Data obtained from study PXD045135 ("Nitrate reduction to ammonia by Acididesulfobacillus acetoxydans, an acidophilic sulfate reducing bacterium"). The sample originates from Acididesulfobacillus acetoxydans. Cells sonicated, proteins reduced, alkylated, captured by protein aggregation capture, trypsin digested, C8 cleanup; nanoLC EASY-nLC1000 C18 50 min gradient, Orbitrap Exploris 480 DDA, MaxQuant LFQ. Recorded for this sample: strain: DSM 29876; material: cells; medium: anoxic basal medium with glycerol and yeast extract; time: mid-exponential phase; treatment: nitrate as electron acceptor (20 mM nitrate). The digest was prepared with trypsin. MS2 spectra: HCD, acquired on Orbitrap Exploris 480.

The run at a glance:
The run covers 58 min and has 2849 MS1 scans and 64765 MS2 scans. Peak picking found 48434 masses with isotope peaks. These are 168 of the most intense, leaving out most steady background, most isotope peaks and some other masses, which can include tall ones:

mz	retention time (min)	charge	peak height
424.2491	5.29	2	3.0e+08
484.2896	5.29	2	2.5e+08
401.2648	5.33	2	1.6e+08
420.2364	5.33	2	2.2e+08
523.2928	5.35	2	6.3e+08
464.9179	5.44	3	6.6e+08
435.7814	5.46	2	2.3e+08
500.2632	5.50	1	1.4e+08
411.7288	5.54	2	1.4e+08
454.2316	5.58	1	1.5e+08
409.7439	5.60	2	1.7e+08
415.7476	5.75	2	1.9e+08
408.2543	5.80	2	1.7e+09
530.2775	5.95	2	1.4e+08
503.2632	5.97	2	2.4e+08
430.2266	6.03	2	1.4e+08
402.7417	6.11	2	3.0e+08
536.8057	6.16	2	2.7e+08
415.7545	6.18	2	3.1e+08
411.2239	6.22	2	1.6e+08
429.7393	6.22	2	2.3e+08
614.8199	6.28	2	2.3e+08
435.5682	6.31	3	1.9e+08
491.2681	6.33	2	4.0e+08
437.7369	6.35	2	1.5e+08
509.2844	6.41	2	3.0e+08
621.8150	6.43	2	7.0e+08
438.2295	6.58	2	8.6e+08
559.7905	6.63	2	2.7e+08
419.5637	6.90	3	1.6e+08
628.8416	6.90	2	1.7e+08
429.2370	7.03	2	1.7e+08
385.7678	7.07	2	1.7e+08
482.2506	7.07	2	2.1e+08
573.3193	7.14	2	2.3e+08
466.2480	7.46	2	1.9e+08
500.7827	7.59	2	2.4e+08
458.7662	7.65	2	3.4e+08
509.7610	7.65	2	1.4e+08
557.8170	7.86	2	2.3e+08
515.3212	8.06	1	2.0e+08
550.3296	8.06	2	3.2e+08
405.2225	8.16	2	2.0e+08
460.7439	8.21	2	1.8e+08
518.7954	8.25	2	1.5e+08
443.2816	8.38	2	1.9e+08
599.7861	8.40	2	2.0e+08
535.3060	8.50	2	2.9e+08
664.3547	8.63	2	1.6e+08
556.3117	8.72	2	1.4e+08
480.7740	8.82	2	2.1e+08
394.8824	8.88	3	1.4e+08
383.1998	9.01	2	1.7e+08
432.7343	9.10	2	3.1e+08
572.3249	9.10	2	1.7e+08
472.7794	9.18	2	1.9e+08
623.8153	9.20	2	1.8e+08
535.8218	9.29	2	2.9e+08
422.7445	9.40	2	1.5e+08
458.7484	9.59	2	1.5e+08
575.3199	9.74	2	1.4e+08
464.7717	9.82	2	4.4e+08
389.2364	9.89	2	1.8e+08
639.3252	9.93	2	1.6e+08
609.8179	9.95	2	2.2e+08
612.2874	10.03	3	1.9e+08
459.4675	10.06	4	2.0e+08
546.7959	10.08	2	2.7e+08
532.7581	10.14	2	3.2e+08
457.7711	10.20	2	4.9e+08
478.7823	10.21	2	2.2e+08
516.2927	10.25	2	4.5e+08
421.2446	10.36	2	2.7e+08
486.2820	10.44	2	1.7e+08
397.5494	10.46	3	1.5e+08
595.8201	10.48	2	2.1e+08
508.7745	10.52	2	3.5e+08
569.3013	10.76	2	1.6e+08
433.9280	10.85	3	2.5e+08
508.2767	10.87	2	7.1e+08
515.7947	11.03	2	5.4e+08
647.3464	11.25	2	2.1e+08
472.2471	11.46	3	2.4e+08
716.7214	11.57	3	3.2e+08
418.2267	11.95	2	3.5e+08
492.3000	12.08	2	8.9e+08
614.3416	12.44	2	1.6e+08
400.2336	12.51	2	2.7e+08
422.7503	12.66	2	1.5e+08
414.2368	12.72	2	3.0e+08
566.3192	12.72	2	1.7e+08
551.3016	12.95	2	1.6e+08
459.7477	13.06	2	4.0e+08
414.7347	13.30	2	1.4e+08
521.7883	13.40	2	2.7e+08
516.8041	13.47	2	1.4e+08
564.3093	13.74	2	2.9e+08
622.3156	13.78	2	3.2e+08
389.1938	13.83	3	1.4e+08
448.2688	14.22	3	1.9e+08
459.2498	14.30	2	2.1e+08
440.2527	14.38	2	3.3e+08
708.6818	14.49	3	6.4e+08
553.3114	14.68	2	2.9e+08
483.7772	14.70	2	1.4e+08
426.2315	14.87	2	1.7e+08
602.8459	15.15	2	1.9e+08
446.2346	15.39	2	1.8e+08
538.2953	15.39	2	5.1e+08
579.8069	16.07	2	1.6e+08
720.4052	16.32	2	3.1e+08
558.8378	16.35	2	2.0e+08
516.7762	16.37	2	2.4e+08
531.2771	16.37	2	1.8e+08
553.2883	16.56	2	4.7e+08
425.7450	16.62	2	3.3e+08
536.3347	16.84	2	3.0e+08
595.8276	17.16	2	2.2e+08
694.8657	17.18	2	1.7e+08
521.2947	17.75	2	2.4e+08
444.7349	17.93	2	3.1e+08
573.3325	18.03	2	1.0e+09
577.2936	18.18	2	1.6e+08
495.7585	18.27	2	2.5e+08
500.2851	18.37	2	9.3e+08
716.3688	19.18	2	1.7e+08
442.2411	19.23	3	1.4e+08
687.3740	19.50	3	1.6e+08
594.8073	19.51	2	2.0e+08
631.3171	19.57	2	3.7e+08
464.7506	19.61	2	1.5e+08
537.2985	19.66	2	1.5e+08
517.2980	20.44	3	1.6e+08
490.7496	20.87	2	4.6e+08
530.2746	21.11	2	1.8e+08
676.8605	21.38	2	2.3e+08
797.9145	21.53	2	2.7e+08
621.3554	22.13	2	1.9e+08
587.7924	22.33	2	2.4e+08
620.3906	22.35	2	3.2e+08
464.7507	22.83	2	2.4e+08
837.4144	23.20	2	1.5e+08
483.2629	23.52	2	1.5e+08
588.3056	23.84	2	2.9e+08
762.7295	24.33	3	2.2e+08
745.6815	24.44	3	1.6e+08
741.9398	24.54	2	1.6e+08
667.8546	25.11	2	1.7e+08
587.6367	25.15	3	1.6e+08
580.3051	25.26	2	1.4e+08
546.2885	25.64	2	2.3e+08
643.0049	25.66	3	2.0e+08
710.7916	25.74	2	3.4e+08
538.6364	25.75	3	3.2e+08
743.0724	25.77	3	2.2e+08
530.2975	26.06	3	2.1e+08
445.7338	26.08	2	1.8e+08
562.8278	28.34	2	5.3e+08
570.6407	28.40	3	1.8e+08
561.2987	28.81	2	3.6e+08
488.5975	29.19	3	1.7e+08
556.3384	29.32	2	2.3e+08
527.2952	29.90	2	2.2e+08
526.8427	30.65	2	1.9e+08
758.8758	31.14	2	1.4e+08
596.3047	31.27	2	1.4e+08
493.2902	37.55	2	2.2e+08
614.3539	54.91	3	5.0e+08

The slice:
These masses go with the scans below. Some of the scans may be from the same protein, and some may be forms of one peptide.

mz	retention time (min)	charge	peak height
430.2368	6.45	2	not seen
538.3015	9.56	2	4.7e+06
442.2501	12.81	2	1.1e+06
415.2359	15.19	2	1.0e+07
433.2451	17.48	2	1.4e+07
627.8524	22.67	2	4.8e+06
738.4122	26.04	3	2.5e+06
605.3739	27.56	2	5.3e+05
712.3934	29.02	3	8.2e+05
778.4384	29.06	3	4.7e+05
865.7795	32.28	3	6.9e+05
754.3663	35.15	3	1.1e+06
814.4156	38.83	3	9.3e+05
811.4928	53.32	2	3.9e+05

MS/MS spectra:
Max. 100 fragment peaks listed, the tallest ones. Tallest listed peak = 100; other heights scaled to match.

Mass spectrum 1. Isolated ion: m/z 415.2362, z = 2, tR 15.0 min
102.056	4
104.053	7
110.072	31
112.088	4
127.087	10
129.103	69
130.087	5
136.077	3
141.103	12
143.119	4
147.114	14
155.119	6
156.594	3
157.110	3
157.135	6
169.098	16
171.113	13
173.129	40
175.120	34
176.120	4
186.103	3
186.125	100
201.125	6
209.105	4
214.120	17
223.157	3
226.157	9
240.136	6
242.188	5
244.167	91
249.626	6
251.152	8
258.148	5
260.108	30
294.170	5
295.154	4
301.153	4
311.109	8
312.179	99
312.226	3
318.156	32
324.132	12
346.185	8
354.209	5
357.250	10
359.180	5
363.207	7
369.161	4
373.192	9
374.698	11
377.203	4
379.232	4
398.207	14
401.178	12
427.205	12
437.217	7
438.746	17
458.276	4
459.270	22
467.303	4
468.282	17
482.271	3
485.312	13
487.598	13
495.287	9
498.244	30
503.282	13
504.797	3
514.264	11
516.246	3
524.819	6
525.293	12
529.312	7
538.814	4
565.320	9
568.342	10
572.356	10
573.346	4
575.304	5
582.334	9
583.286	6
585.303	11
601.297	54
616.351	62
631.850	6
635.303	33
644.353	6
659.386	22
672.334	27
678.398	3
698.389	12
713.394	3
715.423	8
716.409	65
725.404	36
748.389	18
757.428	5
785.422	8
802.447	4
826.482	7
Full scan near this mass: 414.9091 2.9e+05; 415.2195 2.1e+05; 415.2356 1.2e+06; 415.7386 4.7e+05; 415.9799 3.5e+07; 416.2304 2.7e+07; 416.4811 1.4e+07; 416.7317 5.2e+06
Sequence: NVMQIPK
Certainty: very high
Peaks accounted for: a2 at 186.125, y2 at 244.167, y1-H2O at 129.103, y5 at 616.351, y4-NH3 at 468.282, b2 at 214.120, y1 at 147.114, y4 at 485.312, y6-NH3 at 698.389, y3 at 357.250, internal-MQI at 373.192, y2-H2O at 226.157, y6 at 715.423, imm. M at 104.053, y1-NH3 at 130.087, internal-VMQ at 359.180, y4-H2O at 467.303
Likely also present: SLREDALKLHADHR, charge 4, m/z 415.98; its peaks: y1 at 175.120, b2 at 201.125, y2 at 312.179, y3 at 427.205, y4 at 498.244, b5 at 601.297, y5 at 635.303, b6 at 672.334, y6 at 748.389, b7 at 785.422

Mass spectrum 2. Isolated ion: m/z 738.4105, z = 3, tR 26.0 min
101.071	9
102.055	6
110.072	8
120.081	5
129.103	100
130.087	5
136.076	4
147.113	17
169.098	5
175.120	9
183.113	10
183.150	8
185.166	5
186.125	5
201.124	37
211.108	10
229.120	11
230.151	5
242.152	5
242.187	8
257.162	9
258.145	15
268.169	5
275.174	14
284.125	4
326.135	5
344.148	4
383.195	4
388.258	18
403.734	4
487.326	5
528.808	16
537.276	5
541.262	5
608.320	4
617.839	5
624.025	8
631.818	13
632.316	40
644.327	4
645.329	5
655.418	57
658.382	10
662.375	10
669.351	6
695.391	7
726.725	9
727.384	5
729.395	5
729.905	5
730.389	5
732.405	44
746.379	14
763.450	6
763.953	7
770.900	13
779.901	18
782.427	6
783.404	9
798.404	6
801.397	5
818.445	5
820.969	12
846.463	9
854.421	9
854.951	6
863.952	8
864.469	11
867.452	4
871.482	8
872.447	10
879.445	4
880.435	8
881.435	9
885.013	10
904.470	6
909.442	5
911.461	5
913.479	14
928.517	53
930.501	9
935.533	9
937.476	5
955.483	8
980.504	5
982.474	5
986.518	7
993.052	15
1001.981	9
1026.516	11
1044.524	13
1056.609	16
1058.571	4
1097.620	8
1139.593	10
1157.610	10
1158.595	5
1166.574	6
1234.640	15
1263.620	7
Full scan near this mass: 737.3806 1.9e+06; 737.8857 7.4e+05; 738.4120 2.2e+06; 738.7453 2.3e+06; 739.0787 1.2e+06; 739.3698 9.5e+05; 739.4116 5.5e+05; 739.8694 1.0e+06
Sequence: EVDTKDLATALKGTDPAVLQK
Certainty: very high
Peaks accounted for: y1-H2O at 129.103, y6 at 655.418, y9 at 928.517, prec-H2O 3+ at 732.405, a2 at 201.124, b15 2+ at 779.901, y3 at 388.258, y1 at 147.113, y10 2+ at 528.808, y10 at 1056.609, y19 2+ at 993.052, y2-NH3 at 258.145, y2 at 275.174, b18 2+ at 913.479, b15-H2O 2+ at 770.900, b10 at 1044.524, y16 2+ at 820.969, b2 at 229.120, b10-H2O at 1026.516, y19 3+ at 662.375, y17 2+ at 885.013, b11 at 1157.610, b2-H2O at 211.108, b8 at 872.447, b11-H2O at 1139.593, y2-H2O at 257.162, y18 2+ at 935.533, b8-H2O at 854.421, imm. Q at 101.071, y18 3+ at 624.025, b17 2+ at 863.952, y8 at 871.482, b9-H2O at 955.483, internal-LK at 242.187, y20 3+ at 695.391, y15 2+ isotope at 763.953, y15 2+ at 763.450, b18-H2O 2+ at 904.470, a1 at 102.055, b17-H2O 2+ at 854.951, y1-NH3 at 130.087, b3-H2O at 326.135, internal-KG at 186.125, b7 at 801.397, internal-TK at 230.151, internal-PA at 169.098, internal-LQ at 242.152, internal-PAV at 268.169, y4 at 487.326, b3 at 344.148, internal-DPAV at 383.195, internal-DPA at 284.125

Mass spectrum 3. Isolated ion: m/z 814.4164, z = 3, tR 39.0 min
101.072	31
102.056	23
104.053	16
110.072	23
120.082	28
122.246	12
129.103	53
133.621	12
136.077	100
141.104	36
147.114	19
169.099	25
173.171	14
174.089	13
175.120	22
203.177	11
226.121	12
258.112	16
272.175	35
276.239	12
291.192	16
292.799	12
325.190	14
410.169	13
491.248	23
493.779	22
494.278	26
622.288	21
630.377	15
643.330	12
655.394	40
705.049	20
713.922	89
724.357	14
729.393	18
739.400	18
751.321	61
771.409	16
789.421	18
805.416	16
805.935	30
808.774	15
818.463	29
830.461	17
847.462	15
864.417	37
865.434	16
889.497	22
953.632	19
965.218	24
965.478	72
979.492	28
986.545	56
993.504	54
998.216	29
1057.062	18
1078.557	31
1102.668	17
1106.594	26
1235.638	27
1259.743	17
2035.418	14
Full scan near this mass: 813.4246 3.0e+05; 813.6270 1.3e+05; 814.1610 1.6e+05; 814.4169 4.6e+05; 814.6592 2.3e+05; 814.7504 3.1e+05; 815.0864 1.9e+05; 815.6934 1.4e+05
Sequence: VIQHLSEGEIEQLTLEMANMR
Certainty: high
Peaks accounted for: y8 at 965.478, y6 at 751.321, b9 at 993.504, y7 at 864.417, y9 at 1078.557, imm. Q at 101.072, b11 at 1235.638, b10 at 1106.594, imm. H at 110.072, y4 at 491.248, imm. E at 102.056, y1 at 175.120, y5 at 622.288, b14 2+ at 789.421, imm. M at 104.053

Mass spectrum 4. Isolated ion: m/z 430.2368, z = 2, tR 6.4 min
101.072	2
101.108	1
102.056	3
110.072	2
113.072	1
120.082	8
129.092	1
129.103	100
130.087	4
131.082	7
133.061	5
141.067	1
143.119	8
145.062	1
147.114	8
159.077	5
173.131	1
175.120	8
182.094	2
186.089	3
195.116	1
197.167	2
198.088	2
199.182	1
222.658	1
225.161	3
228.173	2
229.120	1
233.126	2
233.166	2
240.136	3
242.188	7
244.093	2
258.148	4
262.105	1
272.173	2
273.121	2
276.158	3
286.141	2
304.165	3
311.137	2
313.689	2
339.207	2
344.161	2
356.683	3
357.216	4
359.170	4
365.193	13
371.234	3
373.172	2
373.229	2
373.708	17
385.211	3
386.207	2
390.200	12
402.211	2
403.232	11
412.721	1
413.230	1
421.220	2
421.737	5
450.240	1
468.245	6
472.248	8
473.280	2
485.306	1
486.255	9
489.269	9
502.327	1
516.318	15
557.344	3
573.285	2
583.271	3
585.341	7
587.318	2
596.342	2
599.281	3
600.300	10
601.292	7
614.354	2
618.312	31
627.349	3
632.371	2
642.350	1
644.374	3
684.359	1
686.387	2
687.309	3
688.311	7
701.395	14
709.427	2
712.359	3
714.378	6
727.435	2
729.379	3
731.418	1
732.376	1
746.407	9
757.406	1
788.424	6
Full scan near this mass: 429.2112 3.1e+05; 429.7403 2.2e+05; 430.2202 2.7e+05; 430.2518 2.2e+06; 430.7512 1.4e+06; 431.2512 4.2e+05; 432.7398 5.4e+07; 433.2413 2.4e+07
Sequence: ASGQIVER
Certainty: very high
Peaks accounted for: y4 at 516.318, y6 at 701.395, y3 at 403.232, y1 at 175.120, a2 at 131.082, y7 at 788.424, b2 at 159.077, y5 at 644.374, imm. E at 102.056, y5-NH3 at 627.349, y2 at 304.165, y5-H2O 2+ at 313.689, imm. Q at 101.072, b4 at 344.161, y3-NH3 at 386.207, b3-H2O at 198.088, b2-H2O at 141.067, y6-NH3 at 684.359

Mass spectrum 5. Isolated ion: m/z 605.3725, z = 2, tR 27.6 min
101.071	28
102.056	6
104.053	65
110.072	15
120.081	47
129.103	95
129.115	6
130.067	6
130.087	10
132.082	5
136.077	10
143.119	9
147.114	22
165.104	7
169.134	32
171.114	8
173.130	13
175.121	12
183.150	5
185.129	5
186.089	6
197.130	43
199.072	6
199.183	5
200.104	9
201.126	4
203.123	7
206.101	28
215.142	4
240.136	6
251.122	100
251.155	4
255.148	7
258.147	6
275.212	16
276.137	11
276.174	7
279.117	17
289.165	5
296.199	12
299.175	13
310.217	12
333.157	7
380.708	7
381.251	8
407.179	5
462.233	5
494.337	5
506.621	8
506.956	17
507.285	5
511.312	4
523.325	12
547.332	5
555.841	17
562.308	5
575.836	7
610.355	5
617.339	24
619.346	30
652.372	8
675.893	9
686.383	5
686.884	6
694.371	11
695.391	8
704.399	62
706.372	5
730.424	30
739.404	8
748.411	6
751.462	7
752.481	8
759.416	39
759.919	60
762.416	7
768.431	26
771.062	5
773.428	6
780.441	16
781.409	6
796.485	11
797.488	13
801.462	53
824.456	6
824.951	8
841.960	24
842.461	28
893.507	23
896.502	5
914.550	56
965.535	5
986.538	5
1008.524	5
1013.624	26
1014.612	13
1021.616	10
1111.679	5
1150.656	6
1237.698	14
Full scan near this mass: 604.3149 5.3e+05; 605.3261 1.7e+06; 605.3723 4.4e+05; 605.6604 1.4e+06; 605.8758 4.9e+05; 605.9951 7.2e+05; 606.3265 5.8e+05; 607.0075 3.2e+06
Sequence: VPVLALSQLNR
Certainty: very high
Peaks accounted for: y8 at 914.550, y7 at 801.462, b2 at 197.130, a2 at 169.134, y6 at 730.424, imm. Q at 101.071, y9 at 1013.624, y5 at 617.339, y10 2+ at 555.841, internal-PVL at 310.217, y1 at 175.121, b3 at 296.199, internal-PVLA at 381.251, imm. R at 129.115, y2 at 289.165, y10-NH3 2+ at 547.332, internal-PVLAL at 494.337
Likely also present: MFQGLSEKLQETFKK, charge 3, m/z 605.33; its peaks: y1 at 147.114, y2 at 275.212, b2 at 279.117, b3 at 407.179, y4 at 523.325, y5 at 652.372, y8 at 1021.616, y9 at 1150.656

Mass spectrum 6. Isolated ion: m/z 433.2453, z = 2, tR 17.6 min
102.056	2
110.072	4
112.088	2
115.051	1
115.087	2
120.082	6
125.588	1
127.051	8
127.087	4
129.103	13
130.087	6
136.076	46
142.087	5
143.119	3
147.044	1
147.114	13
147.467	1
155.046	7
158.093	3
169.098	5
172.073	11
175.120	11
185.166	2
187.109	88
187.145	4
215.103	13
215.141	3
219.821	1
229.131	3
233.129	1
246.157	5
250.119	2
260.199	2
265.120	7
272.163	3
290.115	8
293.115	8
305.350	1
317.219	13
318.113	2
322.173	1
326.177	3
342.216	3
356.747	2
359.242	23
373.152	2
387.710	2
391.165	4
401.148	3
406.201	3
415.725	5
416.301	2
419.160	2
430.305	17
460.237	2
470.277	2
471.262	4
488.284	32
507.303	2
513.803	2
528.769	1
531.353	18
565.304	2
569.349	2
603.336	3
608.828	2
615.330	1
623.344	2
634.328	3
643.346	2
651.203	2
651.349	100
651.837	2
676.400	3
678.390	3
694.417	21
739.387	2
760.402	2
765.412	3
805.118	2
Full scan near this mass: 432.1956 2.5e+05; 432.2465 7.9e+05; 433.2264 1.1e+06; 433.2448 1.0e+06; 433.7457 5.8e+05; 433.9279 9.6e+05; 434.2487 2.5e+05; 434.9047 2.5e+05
Sequence: GNYTLGLK
Certainty: very high
Peaks accounted for: imm. Y at 136.076, y6 at 694.417, y5 at 531.353, y4 at 430.305, y1 at 147.114, y3 at 317.219, y1-H2O at 129.103, b2 at 172.073, b2-NH3 at 155.046, y1-NH3 at 130.087, internal-TLG at 272.163, y6-H2O at 676.400, b4-NH3 at 419.160, y2 at 260.199, b3-NH3 at 318.113

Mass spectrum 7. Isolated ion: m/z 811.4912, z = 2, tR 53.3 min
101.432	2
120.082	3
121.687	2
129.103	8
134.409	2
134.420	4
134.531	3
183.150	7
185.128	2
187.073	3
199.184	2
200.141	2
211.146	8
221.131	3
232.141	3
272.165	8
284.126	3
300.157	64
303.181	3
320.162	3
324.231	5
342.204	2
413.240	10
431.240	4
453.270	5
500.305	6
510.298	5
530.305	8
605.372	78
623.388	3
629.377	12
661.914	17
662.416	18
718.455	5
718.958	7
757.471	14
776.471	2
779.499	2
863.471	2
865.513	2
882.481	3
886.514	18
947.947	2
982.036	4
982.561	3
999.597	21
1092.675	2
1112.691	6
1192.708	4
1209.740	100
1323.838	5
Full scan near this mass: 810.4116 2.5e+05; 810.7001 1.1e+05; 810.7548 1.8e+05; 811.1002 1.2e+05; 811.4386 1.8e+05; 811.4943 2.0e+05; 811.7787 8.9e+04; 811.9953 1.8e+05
Sequence: unknown

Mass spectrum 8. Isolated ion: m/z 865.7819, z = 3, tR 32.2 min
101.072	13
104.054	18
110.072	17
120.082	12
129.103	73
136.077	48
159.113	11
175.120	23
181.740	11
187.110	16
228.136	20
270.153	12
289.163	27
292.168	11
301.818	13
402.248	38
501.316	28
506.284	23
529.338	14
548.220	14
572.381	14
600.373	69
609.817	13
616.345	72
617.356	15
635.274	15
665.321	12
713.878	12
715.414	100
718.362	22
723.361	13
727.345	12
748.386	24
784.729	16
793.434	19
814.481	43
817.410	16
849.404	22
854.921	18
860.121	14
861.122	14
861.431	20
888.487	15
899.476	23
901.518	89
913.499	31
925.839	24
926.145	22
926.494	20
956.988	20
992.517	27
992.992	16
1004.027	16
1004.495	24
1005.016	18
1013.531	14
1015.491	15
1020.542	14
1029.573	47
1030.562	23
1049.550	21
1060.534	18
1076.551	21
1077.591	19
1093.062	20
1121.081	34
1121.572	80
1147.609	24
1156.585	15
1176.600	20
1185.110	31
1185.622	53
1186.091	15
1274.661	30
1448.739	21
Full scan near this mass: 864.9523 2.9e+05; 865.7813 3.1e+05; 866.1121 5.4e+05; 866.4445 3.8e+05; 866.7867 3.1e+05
Sequence: KISSLAPTDYASSGGMQSVVDVLNR
Certainty: very high
Peaks accounted for: y6 at 715.414, y8 at 901.518, y5 at 616.345, b6 at 600.373, imm. Y at 136.077, y9 at 1029.573, y7 at 814.481, y3 at 402.248, b9 at 913.499, y12 at 1274.661, y4 at 501.316, y2 at 289.163, b11 at 1147.609, y1 at 175.120, y9-H2O 2+ at 506.284, b15 2+ at 718.362, y14 at 1448.739, internal-LN at 228.136, imm. M at 104.054, internal-SV at 187.110, internal-PTDYAS at 635.274, a6 at 572.381, b5 at 529.338, imm. Q at 101.072, internal-SV-CO at 159.113

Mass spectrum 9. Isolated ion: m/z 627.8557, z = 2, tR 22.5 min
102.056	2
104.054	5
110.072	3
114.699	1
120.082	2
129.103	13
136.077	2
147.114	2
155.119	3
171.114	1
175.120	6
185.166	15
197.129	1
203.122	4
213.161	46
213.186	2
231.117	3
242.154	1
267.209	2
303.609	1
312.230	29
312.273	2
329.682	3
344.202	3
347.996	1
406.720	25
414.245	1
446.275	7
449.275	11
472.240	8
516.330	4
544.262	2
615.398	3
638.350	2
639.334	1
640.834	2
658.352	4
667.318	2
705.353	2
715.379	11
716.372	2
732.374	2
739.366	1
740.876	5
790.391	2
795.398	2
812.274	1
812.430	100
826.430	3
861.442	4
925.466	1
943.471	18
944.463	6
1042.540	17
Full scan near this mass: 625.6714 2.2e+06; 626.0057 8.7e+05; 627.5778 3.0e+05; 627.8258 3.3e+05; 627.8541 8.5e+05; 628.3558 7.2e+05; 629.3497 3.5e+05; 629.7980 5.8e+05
Sequence: VLVMPGPDTAVR
Certainty: high
Peaks accounted for: y8 at 812.430, b2 at 213.161, b3 at 312.230, y8 2+ at 406.720, y9 at 943.471, y10 at 1042.540, a2 at 185.166, y7 at 715.379, y9 2+ at 472.240, y4 at 446.275, y1 at 175.120, imm. M at 104.054, y6 at 658.352, internal-VM-CO at 203.122, internal-LVM at 344.202, internal-VM at 231.117, y6 2+ at 329.682, y8-NH3 at 795.398, internal-AV at 171.114, y9-H2O at 925.466

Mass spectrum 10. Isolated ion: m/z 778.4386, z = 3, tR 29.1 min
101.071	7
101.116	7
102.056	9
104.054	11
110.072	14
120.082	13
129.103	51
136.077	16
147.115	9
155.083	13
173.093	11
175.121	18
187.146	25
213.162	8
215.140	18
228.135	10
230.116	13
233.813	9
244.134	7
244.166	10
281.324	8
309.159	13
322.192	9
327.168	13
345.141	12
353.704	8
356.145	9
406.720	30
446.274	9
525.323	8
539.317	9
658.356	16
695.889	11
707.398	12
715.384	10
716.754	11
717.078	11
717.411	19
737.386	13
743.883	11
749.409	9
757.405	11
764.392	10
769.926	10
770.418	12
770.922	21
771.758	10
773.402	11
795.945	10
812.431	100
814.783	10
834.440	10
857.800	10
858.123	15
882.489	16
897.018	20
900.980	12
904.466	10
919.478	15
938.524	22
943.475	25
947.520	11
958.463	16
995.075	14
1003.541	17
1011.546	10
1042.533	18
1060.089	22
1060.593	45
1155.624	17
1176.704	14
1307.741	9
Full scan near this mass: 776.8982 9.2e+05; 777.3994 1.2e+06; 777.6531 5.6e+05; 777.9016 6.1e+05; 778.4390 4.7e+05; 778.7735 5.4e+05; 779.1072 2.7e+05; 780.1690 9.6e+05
Against scan 9, the neutral mass is about 1078.60 Da heavier. Shared peaks include that scan's y1, y4, y6, y7, y8, y8 2+, y9 and y10. Moved by the same mass, divided by the ion's charge: scan 9's y9 2+ to 1011.546 (y20 2+ here).
Sequence: ITPGATPLAEKVLVMPGPDTAVR
Certainty: very high
Peaks accounted for: y8 at 812.431, y21 2+ isotope at 1060.593, y8 2+ at 406.720, a2 at 187.146, y9 at 943.475, y21 2+ at 1060.089, y18-H2O 2+ at 938.524, y17 2+ at 897.018, b2 at 215.140, y1 at 175.121, y10 at 1042.533, y11 at 1155.624, y6 at 658.356, internal-TPGA at 327.168, internal-GAT at 230.116, y18 2+ at 947.520, imm. M at 104.054, y7 at 715.384, y20 2+ at 1011.546, imm. E at 102.056, y4 at 446.274

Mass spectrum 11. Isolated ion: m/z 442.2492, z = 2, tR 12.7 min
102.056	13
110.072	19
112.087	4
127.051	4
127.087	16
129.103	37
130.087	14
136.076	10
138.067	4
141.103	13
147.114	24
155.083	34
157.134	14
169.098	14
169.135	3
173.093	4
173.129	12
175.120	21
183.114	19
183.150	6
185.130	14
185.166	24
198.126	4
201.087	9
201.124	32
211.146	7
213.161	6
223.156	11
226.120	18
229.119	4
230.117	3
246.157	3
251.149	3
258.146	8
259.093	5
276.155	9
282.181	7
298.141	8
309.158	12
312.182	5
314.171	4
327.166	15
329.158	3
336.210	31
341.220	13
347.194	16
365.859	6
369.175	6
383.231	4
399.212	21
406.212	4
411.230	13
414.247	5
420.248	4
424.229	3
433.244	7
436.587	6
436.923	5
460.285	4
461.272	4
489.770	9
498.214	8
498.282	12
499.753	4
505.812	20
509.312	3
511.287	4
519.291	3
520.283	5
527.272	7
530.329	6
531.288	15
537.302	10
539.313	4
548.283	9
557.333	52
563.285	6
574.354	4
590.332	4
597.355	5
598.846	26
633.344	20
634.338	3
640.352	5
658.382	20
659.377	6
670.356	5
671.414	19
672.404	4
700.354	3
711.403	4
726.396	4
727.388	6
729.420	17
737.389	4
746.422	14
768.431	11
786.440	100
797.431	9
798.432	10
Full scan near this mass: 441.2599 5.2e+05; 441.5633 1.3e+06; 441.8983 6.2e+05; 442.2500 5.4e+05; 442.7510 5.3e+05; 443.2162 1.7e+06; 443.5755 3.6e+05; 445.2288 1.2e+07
Sequence: PGATPLAEK
Certainty: very high
Peaks accounted for: y8 at 786.440, y5 at 557.333, y1-H2O at 129.103, b2 at 155.083, y1 at 147.114, y6 at 658.382, b3 at 226.120, y7 at 729.420, a2 at 127.087, y3 at 347.194, b4 at 327.166, y1-NH3 at 130.087, internal-PLAE at 411.230, imm. E at 102.056, b4-H2O at 309.158, y8-H2O at 768.431, b6 at 537.302, y2 at 276.155, y2-H2O at 258.146, internal-PLA at 282.181, prec-H2O 2+ at 433.244, y7-H2O at 711.403, b7-H2O at 590.332, a3 at 198.126, internal-LAE at 314.171, internal-ATPL at 383.231, b5-H2O at 406.212, y4 at 460.285, b8 at 737.389, a6 at 509.312, b6-H2O at 519.291, internal-GAT at 230.117

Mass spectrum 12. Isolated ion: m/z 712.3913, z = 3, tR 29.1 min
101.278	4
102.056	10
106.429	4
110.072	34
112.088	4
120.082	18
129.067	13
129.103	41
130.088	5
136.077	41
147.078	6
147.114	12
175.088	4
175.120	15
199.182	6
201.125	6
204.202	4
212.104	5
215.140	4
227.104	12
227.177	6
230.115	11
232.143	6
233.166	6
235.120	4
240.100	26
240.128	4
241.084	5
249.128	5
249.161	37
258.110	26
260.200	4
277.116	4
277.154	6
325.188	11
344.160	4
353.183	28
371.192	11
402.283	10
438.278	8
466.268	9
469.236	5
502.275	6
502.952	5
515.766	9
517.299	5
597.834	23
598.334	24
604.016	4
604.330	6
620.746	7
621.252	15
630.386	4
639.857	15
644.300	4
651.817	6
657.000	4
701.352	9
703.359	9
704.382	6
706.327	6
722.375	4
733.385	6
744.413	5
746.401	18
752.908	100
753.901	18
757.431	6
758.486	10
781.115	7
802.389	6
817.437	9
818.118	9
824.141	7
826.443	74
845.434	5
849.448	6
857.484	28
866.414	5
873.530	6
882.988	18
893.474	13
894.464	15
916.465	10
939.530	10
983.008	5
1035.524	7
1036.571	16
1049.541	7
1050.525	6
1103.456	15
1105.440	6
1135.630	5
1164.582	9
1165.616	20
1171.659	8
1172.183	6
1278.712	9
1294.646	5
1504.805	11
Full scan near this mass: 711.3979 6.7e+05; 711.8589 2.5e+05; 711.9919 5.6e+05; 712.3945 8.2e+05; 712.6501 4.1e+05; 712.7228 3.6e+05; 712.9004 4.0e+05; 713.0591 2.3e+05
Sequence: EQIIFPEIEYDKIDKVR
Certainty: very high
Peaks accounted for: y12 2+ at 752.908, y13 2+ at 826.443, imm. Y at 136.077, b3-H2O at 353.183, b2-H2O at 240.100, b2 at 258.110, y9 at 1165.616, y14 2+ at 882.988, imm. F at 120.082, y8 at 1036.571, y1 at 175.120, y10 2+ at 639.857, internal-PE at 227.104, a2 at 230.115, b3 at 371.192, y12 at 1504.805, y3 at 402.283, a1 at 102.056, y15 2+ at 939.530, y6 at 758.486, b4-H2O at 466.268, y10 at 1278.712, y13-H2O 2+ at 817.437, y11 2+ at 704.382, y7 at 873.530, internal-II at 227.177, internal-II-CO at 199.182, y4 at 517.299, b2-NH3 at 241.084, imm. R-NH3 at 112.088, y5 at 630.386

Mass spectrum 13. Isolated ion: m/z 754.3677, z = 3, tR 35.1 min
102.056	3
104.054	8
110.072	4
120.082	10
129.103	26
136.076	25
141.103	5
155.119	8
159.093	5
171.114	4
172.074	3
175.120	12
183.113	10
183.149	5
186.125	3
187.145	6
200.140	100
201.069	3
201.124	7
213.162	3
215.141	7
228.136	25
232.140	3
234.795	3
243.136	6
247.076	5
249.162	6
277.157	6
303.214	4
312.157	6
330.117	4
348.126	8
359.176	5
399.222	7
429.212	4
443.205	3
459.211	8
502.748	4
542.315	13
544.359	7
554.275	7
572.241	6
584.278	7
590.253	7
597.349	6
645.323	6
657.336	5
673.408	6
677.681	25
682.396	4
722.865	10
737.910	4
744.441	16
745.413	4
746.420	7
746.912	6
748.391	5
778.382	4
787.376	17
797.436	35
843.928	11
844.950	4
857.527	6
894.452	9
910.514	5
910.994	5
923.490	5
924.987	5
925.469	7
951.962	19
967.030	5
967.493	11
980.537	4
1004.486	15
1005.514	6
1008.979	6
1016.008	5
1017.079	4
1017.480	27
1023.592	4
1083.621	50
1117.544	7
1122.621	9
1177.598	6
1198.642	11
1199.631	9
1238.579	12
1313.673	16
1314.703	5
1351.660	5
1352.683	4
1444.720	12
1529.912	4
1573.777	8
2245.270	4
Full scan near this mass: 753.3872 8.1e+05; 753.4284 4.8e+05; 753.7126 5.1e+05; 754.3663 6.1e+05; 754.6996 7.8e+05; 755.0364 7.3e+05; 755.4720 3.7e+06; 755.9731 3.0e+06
Sequence: NIMDTLEMDDPELAEQIKR
Certainty: very high
Peaks accounted for: a2 at 200.140, y9 at 1083.621, y17 2+ at 1017.480, b2 at 228.136, y16 2+ at 951.962, y13 2+ at 787.376, y6 at 744.441, y11 at 1313.673, y9 2+ at 542.315, y1 at 175.120, y12 at 1444.720, y10 at 1198.642, y14 2+ at 843.928, y12 2+ at 722.865, y15 2+ at 894.452, internal-MDT at 348.126, imm. M at 104.054, y13 at 1573.777, internal-DTLE at 459.211, y4 at 544.359, internal-TL at 215.141, internal-LE at 243.136, y5 at 673.408, y7 at 857.527, y17-NH3 2+ at 1008.979, internal-TL-CO at 187.145, b3 at 359.176, y11 2+ at 657.336, internal-MD at 247.076, y13-H2O 2+ at 778.382, y2 at 303.214, imm. E at 102.056
Likely also present: RLQDETGGFYALIPTAFHPK, charge 3, m/z 754.40; its peaks: y7 at 797.436, y8 at 910.514, b9 at 1004.486, b11 at 1238.579

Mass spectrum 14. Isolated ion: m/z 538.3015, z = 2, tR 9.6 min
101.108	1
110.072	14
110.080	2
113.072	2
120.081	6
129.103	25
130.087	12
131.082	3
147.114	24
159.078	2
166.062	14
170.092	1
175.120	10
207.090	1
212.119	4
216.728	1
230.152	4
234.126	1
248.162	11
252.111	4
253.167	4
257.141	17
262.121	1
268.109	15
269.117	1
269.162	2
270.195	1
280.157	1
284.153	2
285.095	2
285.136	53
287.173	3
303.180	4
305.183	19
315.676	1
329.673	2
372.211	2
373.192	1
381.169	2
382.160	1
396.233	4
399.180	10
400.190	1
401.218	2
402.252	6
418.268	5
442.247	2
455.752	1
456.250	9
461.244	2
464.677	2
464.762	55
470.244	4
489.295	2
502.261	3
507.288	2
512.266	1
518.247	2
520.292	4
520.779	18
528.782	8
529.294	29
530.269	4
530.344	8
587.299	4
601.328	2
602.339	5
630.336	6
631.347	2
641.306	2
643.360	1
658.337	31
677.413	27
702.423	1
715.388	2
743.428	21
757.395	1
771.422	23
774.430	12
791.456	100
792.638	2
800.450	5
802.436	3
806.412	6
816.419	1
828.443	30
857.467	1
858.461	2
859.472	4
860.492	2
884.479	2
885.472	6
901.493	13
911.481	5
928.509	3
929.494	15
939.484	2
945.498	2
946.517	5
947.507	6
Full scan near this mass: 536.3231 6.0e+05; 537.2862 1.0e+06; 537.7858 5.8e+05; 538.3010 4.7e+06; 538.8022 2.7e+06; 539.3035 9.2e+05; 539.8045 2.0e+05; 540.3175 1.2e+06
Sequence: LREGMAIGTK
Certainty: very high
Peaks accounted for: b6 at 658.337, b8 at 828.443, prec-H2O 2+ at 529.294, y1-H2O at 129.103, y1 at 147.114, b7 at 771.422, a7 at 743.428, y3 at 305.183, b9 at 929.494, a9 at 901.493, y1-NH3 at 130.087, y2 at 248.162, y8 at 806.412, b9-H2O at 911.481, y6-H2O at 602.339, y4 at 418.268, a8 at 800.450, b5 at 587.299, b2-NH3 at 253.167, y2-H2O at 230.152, y3-H2O at 287.173, b6 2+ at 329.673, b6-NH3 at 641.306, b2 at 270.195, internal-GMAI at 373.192, imm. K at 101.108
Likely also present: FHNFKVQR, charge 2, m/z 538.29; its peaks: y1 at 175.120, b2 at 285.136, y2 at 303.180, b3 at 399.180, y4 at 530.344, y5 at 677.413, y6 at 791.456

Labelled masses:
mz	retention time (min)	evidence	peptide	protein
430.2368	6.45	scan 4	ASGQIVER	Replicative DNA helicase (A0A8S0VVM0)
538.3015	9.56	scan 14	LREGMAIGTK	rplE
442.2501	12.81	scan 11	PGATPLAEK	Sporulation protein YqfD (A0A8S0Y4Z4)
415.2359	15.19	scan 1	NVMQIPK	rplE
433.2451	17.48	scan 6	GNYTLGLK	rplE
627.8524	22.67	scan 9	VLVMPGPDTAVR	Sporulation protein YqfD (A0A8S0Y4Z4)
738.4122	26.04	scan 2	EVDTKDLATALKGTDPAVLQK	Flagellar motor switch protein FliG (A0A8S0Y0A7)
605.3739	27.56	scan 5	VPVLALSQLNR	Replicative DNA helicase (A0A8S0VVM0)
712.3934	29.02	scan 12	EQIIFPEIEYDKIDKVR	rplE
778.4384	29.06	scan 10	ITPGATPLAEKVLVMPGPDTAVR	Sporulation protein YqfD (A0A8S0Y4Z4)
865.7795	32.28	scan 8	KISSLAPTDYASSGGMQSVVDVLNR	Flagellar motor switch protein FliG (A0A8S0Y0A7)
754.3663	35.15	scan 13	NIMDTLEMDDPELAEQIKR	Flagellar motor switch protein FliG (A0A8S0Y0A7)
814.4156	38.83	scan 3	VIQHLSEGEIEQLTLEMANMR	Flagellar motor switch protein FliG (A0A8S0Y0A7)
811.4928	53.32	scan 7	unlabelled	-

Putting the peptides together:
- Scans 1, 6, 12 and 14: 4 peptides of Large ribosomal subunit protein uL5 (rplE, A0A8S0VVW0). These scans cover residues 24-30, 79-88 and 126-150 of its 179 residues.
- Scans 2, 3, 8 and 13: 4 peptides of Flagellar motor switch protein FliG (DEACI_0269, A0A8S0Y0A7). These scans cover residues 27-47, 183-207, 215-233 and 255-275 of its 335 residues.
- Scans 4 and 5: 2 peptides of Replicative DNA helicase (DEACI_0411, A0A8S0VVM0). These scans cover residues 118-125 and 351-361 of its 456 residues.
- Scans 9, 10 and 11: 3 peptides of Sporulation protein YqfD (DEACI_1273, A0A8S0Y4Z4). These scans cover residues 354-376 of its 397 residues.